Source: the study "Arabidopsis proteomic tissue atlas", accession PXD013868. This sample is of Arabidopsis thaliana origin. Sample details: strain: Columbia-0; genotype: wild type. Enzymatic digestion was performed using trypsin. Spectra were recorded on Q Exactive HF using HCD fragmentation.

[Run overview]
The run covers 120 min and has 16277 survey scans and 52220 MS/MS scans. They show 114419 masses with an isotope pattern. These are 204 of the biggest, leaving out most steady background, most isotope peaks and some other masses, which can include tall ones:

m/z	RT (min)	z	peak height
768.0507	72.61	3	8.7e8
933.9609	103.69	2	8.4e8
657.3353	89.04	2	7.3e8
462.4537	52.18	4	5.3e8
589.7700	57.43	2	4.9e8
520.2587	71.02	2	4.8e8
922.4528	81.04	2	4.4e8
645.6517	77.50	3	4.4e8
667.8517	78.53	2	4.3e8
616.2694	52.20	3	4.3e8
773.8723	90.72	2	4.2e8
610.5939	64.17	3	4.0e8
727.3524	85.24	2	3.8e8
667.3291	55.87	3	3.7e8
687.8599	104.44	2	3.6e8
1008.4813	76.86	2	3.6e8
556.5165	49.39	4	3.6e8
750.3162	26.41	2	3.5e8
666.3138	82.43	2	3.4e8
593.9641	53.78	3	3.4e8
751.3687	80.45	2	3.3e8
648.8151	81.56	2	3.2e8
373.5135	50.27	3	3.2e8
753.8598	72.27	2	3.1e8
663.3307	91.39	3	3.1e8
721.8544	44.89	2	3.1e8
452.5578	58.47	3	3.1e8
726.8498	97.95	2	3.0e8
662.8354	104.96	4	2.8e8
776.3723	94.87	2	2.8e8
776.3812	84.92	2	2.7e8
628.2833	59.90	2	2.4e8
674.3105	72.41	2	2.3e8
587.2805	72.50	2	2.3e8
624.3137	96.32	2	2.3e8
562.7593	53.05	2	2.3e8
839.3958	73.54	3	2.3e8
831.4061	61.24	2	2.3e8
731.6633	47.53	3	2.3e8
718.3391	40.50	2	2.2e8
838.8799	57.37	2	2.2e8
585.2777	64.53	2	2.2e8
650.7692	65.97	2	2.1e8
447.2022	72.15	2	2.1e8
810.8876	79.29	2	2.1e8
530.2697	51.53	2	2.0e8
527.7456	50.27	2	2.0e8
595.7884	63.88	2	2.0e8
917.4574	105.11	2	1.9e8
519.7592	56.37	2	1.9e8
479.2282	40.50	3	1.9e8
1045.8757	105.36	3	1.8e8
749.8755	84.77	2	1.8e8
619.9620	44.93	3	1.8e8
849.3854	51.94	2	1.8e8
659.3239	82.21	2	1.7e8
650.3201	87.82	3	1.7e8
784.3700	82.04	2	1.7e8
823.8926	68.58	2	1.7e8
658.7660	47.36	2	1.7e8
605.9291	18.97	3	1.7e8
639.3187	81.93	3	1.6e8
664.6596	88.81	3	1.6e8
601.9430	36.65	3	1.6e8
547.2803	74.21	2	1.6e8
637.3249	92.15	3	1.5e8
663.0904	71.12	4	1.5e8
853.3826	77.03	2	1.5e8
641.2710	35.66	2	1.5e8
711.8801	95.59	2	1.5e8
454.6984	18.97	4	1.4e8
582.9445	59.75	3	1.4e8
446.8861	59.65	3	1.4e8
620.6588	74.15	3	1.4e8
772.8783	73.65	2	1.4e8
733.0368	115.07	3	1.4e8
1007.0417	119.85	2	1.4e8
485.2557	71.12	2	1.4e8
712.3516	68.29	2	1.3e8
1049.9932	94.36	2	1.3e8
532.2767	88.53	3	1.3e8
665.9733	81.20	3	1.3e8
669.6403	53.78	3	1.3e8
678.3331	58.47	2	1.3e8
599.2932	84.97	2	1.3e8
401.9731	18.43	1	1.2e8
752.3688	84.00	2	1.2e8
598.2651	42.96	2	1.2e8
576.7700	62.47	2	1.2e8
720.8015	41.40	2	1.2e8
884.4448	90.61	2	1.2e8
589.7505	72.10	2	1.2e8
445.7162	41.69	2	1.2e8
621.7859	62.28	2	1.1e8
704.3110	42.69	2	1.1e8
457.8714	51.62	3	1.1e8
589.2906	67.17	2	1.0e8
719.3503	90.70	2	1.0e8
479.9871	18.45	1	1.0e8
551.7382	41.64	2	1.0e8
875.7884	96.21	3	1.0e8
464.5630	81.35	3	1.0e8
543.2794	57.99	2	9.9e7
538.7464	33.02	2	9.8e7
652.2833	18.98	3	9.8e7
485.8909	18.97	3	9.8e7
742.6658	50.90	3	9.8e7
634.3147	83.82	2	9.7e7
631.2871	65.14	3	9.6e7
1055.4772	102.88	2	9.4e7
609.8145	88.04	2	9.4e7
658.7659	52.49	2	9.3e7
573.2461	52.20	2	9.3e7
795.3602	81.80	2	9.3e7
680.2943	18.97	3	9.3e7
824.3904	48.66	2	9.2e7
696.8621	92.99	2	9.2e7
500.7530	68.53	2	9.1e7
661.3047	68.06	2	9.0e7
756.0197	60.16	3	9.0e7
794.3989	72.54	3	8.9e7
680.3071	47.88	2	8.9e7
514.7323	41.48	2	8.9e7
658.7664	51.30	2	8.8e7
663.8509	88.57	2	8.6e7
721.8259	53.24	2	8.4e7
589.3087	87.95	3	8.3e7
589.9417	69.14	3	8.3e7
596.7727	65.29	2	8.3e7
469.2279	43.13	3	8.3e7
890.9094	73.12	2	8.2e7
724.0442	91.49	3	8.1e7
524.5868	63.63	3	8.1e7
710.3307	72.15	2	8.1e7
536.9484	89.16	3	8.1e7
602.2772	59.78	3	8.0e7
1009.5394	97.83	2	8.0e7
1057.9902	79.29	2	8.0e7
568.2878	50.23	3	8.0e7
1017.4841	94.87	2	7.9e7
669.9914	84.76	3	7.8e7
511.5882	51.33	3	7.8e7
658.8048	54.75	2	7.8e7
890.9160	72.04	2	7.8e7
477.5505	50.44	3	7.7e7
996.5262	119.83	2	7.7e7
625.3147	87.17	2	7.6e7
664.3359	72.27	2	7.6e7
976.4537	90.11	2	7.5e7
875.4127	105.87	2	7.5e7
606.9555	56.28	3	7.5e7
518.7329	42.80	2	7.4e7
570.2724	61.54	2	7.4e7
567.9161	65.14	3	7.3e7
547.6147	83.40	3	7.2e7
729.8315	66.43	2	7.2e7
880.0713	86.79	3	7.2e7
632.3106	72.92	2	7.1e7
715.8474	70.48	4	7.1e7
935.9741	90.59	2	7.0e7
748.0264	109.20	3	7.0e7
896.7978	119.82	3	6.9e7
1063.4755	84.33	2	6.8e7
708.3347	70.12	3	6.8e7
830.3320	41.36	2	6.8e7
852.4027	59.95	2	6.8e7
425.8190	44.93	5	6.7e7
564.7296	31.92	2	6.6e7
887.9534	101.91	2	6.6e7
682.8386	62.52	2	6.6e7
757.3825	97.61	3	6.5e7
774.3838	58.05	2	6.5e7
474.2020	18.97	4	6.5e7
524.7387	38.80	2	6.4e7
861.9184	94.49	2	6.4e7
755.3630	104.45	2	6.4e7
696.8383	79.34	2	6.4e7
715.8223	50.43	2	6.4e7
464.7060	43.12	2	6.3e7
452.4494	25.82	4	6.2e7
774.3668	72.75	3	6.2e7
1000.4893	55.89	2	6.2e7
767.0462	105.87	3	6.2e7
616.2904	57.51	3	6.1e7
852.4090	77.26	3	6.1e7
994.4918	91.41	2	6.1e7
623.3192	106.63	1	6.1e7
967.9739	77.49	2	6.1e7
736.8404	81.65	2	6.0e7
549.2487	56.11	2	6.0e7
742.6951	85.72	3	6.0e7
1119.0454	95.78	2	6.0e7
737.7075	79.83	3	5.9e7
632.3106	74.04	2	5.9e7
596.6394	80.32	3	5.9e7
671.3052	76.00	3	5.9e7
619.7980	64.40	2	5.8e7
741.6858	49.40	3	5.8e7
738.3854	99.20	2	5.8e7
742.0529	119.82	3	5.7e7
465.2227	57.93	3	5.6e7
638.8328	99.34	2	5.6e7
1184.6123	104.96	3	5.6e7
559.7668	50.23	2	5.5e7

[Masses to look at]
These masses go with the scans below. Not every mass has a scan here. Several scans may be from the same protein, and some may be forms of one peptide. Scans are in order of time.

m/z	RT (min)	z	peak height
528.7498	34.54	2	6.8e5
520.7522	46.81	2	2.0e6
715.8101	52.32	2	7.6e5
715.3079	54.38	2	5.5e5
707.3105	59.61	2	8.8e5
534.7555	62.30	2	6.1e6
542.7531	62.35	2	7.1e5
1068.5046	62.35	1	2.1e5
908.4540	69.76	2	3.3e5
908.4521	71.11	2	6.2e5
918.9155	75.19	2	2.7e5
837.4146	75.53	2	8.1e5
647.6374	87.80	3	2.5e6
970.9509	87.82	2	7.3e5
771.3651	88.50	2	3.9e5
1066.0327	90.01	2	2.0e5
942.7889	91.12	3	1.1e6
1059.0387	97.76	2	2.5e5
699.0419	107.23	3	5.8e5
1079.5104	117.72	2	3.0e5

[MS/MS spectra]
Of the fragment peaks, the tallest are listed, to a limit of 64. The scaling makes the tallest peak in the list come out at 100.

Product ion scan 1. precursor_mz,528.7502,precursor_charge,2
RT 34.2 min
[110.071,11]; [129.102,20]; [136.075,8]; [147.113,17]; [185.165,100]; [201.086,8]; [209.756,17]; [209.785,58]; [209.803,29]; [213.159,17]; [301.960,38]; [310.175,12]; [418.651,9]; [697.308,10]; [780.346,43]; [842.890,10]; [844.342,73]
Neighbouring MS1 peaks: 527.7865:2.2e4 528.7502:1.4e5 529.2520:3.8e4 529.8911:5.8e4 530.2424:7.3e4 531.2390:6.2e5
Peaks accounted for: 147.113 y1, 310.175 y2, 697.308 y5, 844.342 y6, 213.159 b2, 129.102 y1-H2O, 780.346 y6-CH4SO, 185.165 a2, 136.075 imm(Y)
Proposed sequence: VIM(+15.99)EEEYK (secure)

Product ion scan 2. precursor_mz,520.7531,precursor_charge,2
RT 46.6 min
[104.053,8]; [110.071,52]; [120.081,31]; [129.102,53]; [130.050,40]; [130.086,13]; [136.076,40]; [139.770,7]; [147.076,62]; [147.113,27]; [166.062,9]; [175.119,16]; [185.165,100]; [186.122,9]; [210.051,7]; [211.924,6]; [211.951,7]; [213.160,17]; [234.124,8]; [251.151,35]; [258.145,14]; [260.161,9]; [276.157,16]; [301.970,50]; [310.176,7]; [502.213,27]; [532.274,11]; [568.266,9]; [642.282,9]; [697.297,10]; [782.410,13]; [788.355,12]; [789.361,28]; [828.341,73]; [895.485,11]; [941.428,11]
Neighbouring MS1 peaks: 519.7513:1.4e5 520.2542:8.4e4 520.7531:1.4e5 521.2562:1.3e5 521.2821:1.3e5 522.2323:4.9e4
Compared with scan 1, the neutral mass is about 15.99 Da lighter. Recurring here: scan 1's b2, y1, y2 and y5. Moved by the same mass: scan 1's y6 to 828.341.
Peaks accounted for: 147.113 y1, 310.176 y2, 568.266 y4, 697.297 y5, 828.341 y6, 941.428 y7, 213.160 b2, 129.102 y1-H2O, 130.086 y1-NH3, 185.165 a2, 104.053 imm(M), 136.076 imm(Y)
Proposed sequence: VIMEEEYK (secure)

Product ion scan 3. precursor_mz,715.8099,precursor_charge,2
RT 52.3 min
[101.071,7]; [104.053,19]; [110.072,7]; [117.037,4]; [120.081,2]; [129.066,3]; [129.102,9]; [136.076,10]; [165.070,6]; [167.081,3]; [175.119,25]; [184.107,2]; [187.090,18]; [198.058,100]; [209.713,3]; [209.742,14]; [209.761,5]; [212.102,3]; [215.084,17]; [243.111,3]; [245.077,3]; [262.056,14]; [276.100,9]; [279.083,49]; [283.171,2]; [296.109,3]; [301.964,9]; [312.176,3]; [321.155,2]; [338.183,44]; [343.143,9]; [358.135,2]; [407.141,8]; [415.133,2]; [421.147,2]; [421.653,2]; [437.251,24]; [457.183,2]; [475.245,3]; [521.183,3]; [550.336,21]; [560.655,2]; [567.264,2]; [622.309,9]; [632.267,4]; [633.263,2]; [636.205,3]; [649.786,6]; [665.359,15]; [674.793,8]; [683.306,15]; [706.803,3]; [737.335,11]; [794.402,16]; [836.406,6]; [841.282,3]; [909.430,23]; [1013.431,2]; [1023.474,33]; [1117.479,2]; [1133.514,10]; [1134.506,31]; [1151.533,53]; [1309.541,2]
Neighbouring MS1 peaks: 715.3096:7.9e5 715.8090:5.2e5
Peaks accounted for: 175.119 y1, 338.183 y2, 437.251 y3, 550.336 y4, 665.359 y5, 794.402 y6, 909.430 y7, 1023.474 y8, 1151.533 y9, 649.786 y10++, 279.083 b2, 407.141 b3, 521.183 b4, 636.205 b5, 321.155 y2-NH3, 1133.514 y9-H2O, 1134.506 y9-NH3, 567.264 y9-H2O++, 215.084 b2-CH4SO, 343.143 b3-CH4SO, 457.183 b4-CH4SO, 683.306 precursor-CH4SO++, 245.077 int. DE, 276.100 int. M(+15.99)Q, 358.135 int. QND, 101.071 imm(Q), 104.053 imm(M), 136.076 imm(Y)
Proposed sequence: MM(+15.99)QNDEDLVYR at M+1 (secure)

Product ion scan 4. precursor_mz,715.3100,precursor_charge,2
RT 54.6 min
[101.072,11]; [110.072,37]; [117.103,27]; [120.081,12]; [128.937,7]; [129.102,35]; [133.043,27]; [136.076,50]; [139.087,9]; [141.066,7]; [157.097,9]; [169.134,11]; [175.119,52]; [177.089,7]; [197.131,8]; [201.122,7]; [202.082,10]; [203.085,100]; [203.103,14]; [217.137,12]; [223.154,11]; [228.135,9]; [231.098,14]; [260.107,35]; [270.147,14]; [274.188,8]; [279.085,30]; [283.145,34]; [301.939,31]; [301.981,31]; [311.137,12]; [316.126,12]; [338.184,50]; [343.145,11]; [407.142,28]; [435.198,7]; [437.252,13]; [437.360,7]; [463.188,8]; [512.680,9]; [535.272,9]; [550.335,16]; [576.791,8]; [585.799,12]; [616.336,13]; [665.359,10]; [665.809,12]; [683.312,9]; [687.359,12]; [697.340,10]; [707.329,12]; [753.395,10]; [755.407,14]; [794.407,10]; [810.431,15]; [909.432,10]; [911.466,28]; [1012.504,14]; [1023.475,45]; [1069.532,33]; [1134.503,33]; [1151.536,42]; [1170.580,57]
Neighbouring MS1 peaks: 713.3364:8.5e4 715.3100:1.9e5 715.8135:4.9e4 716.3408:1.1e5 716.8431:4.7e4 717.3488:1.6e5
Peaks accounted for: 175.119 y1, 338.184 y2, 437.252 y3, 550.335 y4, 665.359 y5, 794.407 y6, 909.432 y7, 1023.475 y8, 1151.536 y9, 279.085 b2, 407.142 b3, 1134.503 y9-NH3, 343.145 b3-CH4SO, 683.312 precursor-CH4SO++, 101.072 imm(Q), 136.076 imm(Y)
Proposed sequence: M(+15.99)MQNDEDLVYR (uncertain) / MM(+15.99)QNDEDLVYR (uncertain)
Too few site-determining ions to place the modification firmly.

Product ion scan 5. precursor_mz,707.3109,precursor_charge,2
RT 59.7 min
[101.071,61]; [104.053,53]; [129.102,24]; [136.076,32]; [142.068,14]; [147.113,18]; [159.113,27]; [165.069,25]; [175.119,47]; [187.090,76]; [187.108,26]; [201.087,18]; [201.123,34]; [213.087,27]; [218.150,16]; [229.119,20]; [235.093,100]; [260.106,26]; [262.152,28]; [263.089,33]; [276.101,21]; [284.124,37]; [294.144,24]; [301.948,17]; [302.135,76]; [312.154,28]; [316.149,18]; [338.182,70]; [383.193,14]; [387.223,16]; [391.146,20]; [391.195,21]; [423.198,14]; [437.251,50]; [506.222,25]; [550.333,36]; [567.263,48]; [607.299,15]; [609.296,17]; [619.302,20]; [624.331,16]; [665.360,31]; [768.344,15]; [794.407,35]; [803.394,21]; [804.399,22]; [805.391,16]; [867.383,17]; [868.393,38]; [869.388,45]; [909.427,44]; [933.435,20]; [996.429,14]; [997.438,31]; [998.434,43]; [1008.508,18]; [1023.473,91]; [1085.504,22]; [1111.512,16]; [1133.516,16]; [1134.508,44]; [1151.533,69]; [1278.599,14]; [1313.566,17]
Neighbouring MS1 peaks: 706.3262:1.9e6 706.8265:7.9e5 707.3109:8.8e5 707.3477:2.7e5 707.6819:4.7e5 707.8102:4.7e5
Peaks accounted for: 175.119 y1, 338.182 y2, 437.251 y3, 550.333 y4, 665.360 y5, 794.407 y6, 909.427 y7, 1023.473 y8, 1151.533 y9, 263.089 b2, 391.146 b3, 1133.516 y9-H2O, 1134.508 y9-NH3, 567.263 y9-H2O++, 235.093 a2, 201.123 int. DL-CO, 229.119 int. DL, 260.106 int. MQ, 101.071 imm(Q), 104.053 imm(M), 136.076 imm(Y)
Proposed sequence: MMQNDEDLVYR (secure)
Looks chimeric with: VSDLETM(+15.99)LDESR, charge 2, m/z 705.83; its peaks: 187.108 b2, 262.152 y2, 302.135 b3, 391.195 y3, 506.222 y4, 619.302 y5, 867.383 y7, 996.429 y8

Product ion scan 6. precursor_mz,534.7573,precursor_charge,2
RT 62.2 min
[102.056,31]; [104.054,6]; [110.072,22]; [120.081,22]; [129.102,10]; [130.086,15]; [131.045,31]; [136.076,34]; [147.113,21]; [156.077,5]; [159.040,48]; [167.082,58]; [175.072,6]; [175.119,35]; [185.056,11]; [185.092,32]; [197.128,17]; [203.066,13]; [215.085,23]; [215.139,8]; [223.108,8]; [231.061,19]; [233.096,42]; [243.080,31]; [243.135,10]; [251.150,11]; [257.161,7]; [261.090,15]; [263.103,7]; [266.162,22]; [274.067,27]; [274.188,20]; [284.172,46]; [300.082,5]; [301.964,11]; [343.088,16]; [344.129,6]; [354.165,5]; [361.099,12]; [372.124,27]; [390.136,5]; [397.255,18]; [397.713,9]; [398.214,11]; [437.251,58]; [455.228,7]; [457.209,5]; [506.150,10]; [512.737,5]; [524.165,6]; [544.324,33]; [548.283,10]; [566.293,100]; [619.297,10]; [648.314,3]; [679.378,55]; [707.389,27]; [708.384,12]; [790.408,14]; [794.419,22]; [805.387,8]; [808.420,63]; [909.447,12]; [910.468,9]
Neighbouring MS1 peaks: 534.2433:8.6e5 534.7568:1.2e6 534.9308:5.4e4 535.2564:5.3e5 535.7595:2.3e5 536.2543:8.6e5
Peaks accounted for: 175.119 y1, 274.188 y2, 437.251 y3, 566.293 y4, 679.378 y5, 808.420 y6, 261.090 b2, 390.136 b3, 257.161 y2-NH3, 548.283 y4-H2O, 790.408 y6-H2O, 243.080 b2-H2O, 372.124 b3-H2O, 102.056 a1, 233.096 a2, 215.139 int. EI-CO, 243.135 int. EI, 104.054 imm(M), 136.076 imm(Y)
Proposed sequence: EMEIEYVR (secure)

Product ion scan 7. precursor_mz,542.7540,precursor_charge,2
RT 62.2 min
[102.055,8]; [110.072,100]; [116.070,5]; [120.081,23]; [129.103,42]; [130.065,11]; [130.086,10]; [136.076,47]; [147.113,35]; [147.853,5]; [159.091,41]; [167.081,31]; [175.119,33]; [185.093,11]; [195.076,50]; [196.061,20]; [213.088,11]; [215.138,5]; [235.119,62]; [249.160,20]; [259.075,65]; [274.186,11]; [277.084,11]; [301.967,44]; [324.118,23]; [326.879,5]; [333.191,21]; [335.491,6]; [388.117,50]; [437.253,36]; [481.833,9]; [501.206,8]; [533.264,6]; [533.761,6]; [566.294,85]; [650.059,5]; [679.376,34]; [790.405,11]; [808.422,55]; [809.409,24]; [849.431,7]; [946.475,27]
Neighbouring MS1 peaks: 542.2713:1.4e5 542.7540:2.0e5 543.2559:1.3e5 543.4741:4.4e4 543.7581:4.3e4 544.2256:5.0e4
Compared with scan 6, this peptide measures about 15.99 Da heavier. Shared peaks include scan 6's y1, y2, y3, y4, y5 and y6. Moved by the same mass: scan 6's b2 to 277.084.
Peaks accounted for: 175.119 y1, 274.186 y2, 437.253 y3, 566.294 y4, 679.376 y5, 808.422 y6, 277.084 b2, 790.405 y6-H2O, 213.088 b2-CH4SO, 259.075 b2-H2O, 388.117 b3-H2O, 501.206 b4-H2O, 102.055 a1, 136.076 imm(Y)
Proposed sequence: EM(+15.99)EIEYVR (secure)

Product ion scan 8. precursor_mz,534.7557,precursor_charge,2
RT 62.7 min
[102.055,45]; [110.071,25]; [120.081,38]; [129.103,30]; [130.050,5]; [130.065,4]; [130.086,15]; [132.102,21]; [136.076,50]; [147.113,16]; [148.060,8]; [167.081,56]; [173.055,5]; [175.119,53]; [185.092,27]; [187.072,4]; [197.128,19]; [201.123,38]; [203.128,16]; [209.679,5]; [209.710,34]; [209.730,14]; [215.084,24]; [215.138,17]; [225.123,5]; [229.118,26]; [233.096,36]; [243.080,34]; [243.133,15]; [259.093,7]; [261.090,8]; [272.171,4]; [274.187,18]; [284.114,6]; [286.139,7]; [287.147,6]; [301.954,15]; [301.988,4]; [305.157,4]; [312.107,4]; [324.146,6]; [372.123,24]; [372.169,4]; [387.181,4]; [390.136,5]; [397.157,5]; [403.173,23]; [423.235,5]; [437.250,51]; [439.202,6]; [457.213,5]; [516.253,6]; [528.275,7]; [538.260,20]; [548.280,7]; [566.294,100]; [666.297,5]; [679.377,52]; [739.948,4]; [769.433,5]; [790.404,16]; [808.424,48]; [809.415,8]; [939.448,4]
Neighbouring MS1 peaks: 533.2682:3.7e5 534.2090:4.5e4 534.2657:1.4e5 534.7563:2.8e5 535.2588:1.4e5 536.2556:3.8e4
The same precursor as scan 6. The peaks in common include that scan's b2, b3, y1, y2, y3, y4, y5 and y6.
Peaks accounted for: 175.119 y1, 274.187 y2, 437.250 y3, 566.294 y4, 679.377 y5, 808.424 y6, 261.090 b2, 390.136 b3, 548.280 y4-H2O, 790.404 y6-H2O, 243.080 b2-H2O, 372.123 b3-H2O, 102.055 a1, 233.096 a2, 215.138 int. EI-CO, 225.123 int. EI-H2O, 243.133 int. EI, 136.076 imm(Y)
Proposed sequence: EMEIEYVR (secure)

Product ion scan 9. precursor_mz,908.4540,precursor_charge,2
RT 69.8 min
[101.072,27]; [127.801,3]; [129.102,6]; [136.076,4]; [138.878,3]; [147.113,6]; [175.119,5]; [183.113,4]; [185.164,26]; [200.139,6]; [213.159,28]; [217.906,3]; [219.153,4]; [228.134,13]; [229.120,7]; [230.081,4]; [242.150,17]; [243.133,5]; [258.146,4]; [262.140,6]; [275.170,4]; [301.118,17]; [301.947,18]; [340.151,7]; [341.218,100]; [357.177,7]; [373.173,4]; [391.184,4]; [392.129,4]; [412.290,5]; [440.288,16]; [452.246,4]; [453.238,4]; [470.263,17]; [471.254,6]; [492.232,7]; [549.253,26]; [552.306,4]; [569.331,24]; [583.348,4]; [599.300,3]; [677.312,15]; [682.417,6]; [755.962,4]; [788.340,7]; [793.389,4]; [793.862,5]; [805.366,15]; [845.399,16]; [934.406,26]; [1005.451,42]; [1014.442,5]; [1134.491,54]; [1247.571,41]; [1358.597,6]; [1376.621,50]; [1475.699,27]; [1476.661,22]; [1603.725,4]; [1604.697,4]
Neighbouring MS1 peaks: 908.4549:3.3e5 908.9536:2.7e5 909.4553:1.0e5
Peaks accounted for: 147.113 y1, 262.140 y2, 391.184 y3, 492.232 y4, 549.253 y5, 677.312 y6, 805.366 y7, 934.406 y8, 1005.451 y9, 1134.491 y10, 1247.571 y11, 1376.621 y12, 1475.699 y13, 213.159 b2, 341.218 b3, 440.288 b4, 569.331 b5, 682.417 b6, 129.102 y1-H2O, 373.173 y3-H2O, 788.340 y7-NH3, 1358.597 y12-H2O, 793.862 y14-NH3++, 552.306 b5-NH3, 185.164 a2, 412.290 a4, 200.139 int. QV-CO, 228.134 int. QV, 229.120 int. VE, 242.150 int. LQ, 243.133 int. EI, 357.177 int. QVE, 470.263 int. LQVE, 101.072 imm(Q)
Proposed sequence: VLQVEIEAEQQGTEDK (secure)

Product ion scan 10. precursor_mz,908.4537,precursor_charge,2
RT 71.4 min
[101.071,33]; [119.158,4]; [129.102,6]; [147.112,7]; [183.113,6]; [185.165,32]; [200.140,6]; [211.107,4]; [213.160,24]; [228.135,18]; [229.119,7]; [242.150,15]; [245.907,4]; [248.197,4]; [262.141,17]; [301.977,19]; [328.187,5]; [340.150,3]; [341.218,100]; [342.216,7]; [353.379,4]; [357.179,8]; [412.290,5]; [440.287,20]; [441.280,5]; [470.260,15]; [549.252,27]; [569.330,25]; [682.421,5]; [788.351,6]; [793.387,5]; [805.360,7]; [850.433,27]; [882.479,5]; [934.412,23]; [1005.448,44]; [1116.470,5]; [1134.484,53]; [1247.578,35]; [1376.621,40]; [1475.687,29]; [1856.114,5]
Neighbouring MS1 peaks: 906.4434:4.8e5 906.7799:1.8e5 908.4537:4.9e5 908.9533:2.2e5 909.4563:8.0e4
The same precursor as scan 9, but 2 min later. Shared peaks include that scan's y5, y7, y8, y9, y10, y11, y12 and y13.
Peaks accounted for: 147.112 y1, 262.141 y2, 549.252 y5, 805.360 y7, 934.412 y8, 1005.448 y9, 1134.484 y10, 1247.578 y11, 1376.621 y12, 1475.687 y13, 213.160 b2, 341.218 b3, 440.287 b4, 569.330 b5, 682.421 b6, 129.102 y1-H2O, 788.351 y7-NH3, 1116.470 y10-H2O, 185.165 a2, 412.290 a4, 200.140 int. QV-CO, 211.107 int. VE-H2O, 228.135 int. QV, 229.119 int. VE, 242.150 int. LQ, 357.179 int. QVE, 470.260 int. LQVE, 101.071 imm(Q)
Proposed sequence: VLQVEIEAEQQGTEDK (secure)

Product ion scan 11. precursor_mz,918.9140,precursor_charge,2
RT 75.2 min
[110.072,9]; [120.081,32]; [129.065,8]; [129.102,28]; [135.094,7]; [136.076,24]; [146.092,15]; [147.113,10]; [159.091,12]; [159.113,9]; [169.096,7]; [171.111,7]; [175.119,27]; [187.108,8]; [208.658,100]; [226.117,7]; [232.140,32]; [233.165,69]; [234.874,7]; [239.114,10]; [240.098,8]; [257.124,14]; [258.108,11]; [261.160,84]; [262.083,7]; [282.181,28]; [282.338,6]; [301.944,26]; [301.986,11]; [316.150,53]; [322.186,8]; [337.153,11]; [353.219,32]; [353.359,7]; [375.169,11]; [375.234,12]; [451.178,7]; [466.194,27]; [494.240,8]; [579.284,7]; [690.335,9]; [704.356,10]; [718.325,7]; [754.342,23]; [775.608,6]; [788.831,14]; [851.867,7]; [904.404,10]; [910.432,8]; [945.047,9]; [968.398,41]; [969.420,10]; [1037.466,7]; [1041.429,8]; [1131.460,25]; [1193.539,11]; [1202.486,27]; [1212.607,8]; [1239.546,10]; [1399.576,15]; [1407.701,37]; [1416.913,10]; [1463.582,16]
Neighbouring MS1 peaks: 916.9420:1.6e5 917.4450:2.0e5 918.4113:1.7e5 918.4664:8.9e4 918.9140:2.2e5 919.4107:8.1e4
Peaks accounted for: 175.119 y1, 375.234 y3, 968.398 y8, 1131.460 y9, 1202.486 y10, 1463.582 y13, 788.831 y14++, 261.160 b2, 904.404 y8-CH4SO, 1399.576 y13-CH4SO, 233.165 a2, 262.083 int. GGM(+15.99), 316.150 int. DSL, 375.169 int. IGGM(+15.99), 120.081 imm(F), 136.076 imm(Y)
Proposed sequence: LFIGGM(+15.99)AYSM(+15.99)DEDSLR (probable)

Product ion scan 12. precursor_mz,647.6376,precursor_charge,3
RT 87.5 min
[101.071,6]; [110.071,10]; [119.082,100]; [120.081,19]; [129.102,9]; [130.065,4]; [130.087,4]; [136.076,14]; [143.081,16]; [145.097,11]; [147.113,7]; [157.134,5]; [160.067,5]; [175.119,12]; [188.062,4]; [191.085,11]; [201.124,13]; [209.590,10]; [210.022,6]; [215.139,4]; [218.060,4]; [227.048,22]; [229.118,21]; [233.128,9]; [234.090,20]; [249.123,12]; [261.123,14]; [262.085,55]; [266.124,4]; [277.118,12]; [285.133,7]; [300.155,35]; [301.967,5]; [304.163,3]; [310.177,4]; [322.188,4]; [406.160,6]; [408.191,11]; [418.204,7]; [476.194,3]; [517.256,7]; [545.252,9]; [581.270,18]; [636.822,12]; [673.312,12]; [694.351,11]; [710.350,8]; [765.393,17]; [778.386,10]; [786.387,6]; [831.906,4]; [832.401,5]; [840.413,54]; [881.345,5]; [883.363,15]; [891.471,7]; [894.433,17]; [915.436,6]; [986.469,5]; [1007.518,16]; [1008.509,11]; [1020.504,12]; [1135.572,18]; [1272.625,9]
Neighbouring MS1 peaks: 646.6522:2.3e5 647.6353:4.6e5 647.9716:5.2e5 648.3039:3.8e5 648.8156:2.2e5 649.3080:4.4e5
Peaks accounted for: 175.119 y1, 304.163 y2, 418.204 y3, 581.270 y4, 694.351 y5, 765.393 y6, 894.433 y7, 1007.518 y8, 1135.572 y9, 1272.625 y10, 636.822 y10++, 710.350 y11++, 840.413 y13++, 262.085 b2, 831.906 y13-NH3++, 234.090 a2, 408.191 int. PYF, 545.252 int. PYFH, 673.312 int. PYFHQ, 101.071 imm(Q), 110.071 imm(H), 120.081 imm(F), 136.076 imm(Y), 832.401 y13-NH3++ M+1
Proposed sequence: TC(+57.02)PYFHQLEALYNER (secure)

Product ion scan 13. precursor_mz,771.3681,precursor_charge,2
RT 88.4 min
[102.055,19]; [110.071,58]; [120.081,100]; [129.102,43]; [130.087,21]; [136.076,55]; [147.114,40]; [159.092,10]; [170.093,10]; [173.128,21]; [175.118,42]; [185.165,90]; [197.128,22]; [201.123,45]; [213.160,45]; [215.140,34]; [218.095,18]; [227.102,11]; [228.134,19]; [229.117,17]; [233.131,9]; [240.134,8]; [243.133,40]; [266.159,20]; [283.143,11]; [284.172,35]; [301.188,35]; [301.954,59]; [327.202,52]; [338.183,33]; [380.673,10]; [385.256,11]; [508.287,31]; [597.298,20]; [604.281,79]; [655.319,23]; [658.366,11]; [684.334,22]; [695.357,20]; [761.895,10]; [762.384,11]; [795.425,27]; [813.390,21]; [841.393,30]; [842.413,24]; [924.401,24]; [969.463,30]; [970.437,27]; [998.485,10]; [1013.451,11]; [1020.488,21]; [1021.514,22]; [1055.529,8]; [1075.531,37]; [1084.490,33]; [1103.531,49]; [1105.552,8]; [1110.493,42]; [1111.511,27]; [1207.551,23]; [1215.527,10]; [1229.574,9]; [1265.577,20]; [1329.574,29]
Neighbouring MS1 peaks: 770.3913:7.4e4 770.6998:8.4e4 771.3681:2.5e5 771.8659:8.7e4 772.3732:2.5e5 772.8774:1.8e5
Peaks accounted for: 175.118 y1, 338.183 y2, 508.287 y4, 655.319 y5, 841.393 y6, 969.463 y7, 1084.490 y8, 1215.527 y9, 1329.574 y10, 213.160 b2, 327.202 b3, 1020.488 y8-CH4SO, 1265.577 y10-CH4SO, 185.165 a2, 136.076 imm(Y), 159.092 imm(W)
Proposed sequence: VINMDQWM(+15.99)GLYR (secure)

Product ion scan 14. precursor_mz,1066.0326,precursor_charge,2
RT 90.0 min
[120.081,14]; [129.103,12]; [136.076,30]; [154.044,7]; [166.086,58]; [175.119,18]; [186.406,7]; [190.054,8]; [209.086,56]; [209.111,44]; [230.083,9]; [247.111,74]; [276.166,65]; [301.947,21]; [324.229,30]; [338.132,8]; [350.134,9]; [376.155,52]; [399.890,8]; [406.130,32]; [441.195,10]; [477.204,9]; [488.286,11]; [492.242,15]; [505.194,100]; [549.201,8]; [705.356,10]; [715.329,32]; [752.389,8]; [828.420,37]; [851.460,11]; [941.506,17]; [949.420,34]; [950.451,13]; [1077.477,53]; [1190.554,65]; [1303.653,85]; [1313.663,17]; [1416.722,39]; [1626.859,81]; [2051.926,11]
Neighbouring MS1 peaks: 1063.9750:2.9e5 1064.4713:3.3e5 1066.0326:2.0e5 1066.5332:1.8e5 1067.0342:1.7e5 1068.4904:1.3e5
Peaks accounted for: 175.119 y1, 276.166 y2, 492.242 y4, 705.356 y6, 949.420 y8, 1077.477 y9, 1190.554 y10, 1303.653 y11, 1416.722 y12, 1626.859 y14, 247.111 b2, 376.155 b3, 505.194 b4, 715.329 b6, 828.420 b7, 941.506 b8, 441.195 b4-CH4SO, 477.204 a4, 324.229 int. PII, 406.130 int. M(+15.99)EE
Proposed sequence: VM(+15.99)EEPIILLQDENVTDTR (secure)

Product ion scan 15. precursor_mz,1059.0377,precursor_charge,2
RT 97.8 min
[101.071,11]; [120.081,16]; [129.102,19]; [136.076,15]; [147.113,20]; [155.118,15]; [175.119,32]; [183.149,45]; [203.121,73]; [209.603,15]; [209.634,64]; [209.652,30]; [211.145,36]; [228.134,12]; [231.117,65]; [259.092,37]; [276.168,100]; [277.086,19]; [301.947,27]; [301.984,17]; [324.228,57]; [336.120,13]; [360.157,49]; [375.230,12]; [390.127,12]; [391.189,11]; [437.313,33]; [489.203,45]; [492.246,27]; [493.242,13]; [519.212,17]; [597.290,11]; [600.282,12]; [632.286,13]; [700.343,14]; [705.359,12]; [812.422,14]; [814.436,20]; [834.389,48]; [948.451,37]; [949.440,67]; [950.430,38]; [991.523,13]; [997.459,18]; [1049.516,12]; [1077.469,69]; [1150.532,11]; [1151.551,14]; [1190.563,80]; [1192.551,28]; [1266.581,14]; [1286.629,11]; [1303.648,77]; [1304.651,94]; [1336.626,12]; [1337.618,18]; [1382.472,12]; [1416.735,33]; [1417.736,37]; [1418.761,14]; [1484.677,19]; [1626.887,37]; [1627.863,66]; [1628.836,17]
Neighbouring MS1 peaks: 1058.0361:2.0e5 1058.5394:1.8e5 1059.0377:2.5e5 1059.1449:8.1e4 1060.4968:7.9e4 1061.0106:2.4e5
Peaks accounted for: 175.119 y1, 276.168 y2, 391.189 y3, 492.246 y4, 705.359 y6, 834.389 y7, 949.440 y8, 1077.469 y9, 1190.563 y10, 1303.648 y11, 1416.735 y12, 1626.887 y14, 231.117 b2, 360.157 b3, 489.203 b4, 812.422 b7, 1286.629 y11-NH3, 203.121 a2, 1049.516 precursor-NH3++, 183.149 int. PI-CO, 211.145 int. PI, 259.092 int. EE, 324.228 int. PII, 437.313 int. PIIL, 101.071 imm(Q), 1304.651 y11 M+1, 1417.736 y12 M+1
Proposed sequence: VMEEPIILLQDENVTDTR at M+2 (secure)

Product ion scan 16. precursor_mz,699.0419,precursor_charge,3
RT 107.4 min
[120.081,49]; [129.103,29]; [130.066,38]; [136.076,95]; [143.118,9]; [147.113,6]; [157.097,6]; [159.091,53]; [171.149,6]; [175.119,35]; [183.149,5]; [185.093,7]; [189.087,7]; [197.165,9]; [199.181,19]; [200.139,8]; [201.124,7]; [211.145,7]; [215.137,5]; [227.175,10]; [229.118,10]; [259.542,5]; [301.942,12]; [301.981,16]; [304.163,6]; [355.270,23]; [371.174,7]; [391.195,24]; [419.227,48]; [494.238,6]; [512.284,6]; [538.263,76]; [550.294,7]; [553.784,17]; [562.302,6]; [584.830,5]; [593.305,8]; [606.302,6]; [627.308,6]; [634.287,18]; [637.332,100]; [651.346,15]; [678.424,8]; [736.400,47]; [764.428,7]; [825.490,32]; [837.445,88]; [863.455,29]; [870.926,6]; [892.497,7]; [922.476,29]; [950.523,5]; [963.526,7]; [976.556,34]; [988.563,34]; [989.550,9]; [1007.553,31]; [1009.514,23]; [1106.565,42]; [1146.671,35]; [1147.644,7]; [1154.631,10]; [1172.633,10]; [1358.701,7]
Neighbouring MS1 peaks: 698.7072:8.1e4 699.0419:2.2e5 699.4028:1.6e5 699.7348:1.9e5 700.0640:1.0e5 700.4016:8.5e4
Peaks accounted for: 175.119 y1, 304.163 y2, 391.195 y3, 538.263 y4, 637.332 y5, 736.400 y6, 922.476 y7, 1009.514 y8, 1106.565 y9, 553.784 y9++, 355.270 b3, 678.424 b6, 825.490 b7, 988.563 b8, 1172.633 b10, 1358.701 b11, 1154.631 b10-H2O, 157.097 int. PS-CO, 183.149 int. LP-CO, 185.093 int. PS, 199.181 int. LL-CO, 211.145 int. LP, 227.175 int. LL, 371.174 int. PSW, 634.287 int. PPEFY, 120.081 imm(F), 136.076 imm(Y), 159.091 imm(W)
Proposed sequence: KLLPPEFYPSWVVFSER at M+1 (secure)

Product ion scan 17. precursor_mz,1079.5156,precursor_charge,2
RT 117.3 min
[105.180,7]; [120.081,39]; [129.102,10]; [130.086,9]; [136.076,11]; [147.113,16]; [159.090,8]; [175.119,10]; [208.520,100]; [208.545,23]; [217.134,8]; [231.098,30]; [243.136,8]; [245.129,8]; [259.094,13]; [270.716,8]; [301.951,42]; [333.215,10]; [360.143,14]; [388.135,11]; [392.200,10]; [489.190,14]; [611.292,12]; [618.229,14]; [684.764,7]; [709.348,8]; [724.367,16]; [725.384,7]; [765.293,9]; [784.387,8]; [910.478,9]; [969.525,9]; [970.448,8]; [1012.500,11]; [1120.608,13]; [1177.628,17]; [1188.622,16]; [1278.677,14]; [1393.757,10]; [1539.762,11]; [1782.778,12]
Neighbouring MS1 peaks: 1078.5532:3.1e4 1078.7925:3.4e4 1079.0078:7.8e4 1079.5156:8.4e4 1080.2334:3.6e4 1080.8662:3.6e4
Peaks accounted for: 147.113 y1, 333.215 y3, 611.292 y5, 724.367 y6, 910.478 y8, 1120.608 y10, 1177.628 y11, 1278.677 y12, 1539.762 y14, 231.098 b2, 360.143 b3, 489.190 b4, 618.229 b5, 765.293 b6, 129.102 y1-H2O, 130.086 y1-NH3, 388.135 int. EEE, 120.081 imm(F)
Proposed sequence: TEEEEFNTGPLSVLMM(+15.99)SVK at M+1 (uncertain) / TEEEEFNTGPLSVLM(+15.99)MSVK at M+1 (uncertain)
Too few site-determining ions to place the modification firmly.

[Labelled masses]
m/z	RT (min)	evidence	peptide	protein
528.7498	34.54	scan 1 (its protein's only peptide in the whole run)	VIM(+15.99)EEEYK	SYT5 (rests on one peptide)
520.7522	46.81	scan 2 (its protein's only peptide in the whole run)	VIMEEEYK	SYT5 (rests on one peptide)
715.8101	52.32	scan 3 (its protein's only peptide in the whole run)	MM(+15.99)QNDEDLVYR at M+1	DEP domain-containing protein (A0A178UZ02) (rests on one peptide)
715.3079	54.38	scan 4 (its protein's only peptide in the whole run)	M(+15.99)MQNDEDLVYR (site uncertain)	DEP domain-containing protein (A0A178UZ02) (rests on one peptide)
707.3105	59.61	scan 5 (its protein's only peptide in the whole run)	MMQNDEDLVYR	DEP domain-containing protein (A0A178UZ02) (rests on one peptide)
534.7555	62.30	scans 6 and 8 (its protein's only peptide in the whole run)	EMEIEYVR	GLYI7 (rests on one peptide)
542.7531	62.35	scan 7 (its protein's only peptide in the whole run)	EM(+15.99)EIEYVR	GLYI7 (rests on one peptide)
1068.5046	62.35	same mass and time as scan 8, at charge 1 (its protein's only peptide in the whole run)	EMEIEYVR	GLYI7 (rests on one peptide)
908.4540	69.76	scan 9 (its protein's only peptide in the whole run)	VLQVEIEAEQQGTEDK	PHT1-7 (rests on one peptide)
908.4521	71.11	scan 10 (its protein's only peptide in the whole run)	VLQVEIEAEQQGTEDK	PHT1-7 (rests on one peptide)
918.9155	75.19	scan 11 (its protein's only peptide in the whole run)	LFIGGM(+15.99)AYSM(+15.99)DEDSLR	RBG3 (rests on one peptide)
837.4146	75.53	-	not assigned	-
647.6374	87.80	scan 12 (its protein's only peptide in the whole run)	TC(+57.02)PYFHQLEALYNER	GT-2 (rests on one peptide)
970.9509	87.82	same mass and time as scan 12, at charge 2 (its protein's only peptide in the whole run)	TC(+57.02)PYFHQLEALYNER	GT-2 (rests on one peptide)
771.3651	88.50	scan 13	VINMDQWM(+15.99)GLYR	Defective in cullin neddylation protein (A0A7G2DTI4)
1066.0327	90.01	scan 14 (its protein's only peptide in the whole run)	VM(+15.99)EEPIILLQDENVTDTR	hypothetical protein (A0A178UJI8) (rests on one peptide)
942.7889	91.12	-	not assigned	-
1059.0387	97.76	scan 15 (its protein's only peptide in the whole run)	VMEEPIILLQDENVTDTR at M+2	hypothetical protein (A0A178UJI8) (rests on one peptide)
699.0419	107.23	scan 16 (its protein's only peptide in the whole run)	KLLPPEFYPSWVVFSER at M+1	SYT5 (rests on one peptide)
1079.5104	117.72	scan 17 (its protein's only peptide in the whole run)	TEEEEFNTGPLSVLMM(+15.99)SVK at M+1 (site uncertain)	snRNP core protein D2 (A0A5S9XN75) (rests on one peptide)

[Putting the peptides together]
- Scans 1, 2 and 16: 2 peptides of Synaptotagmin-5 (SYT5, Q8L706). These scans cover residues 52-68 and 525-532 of its 560 residues.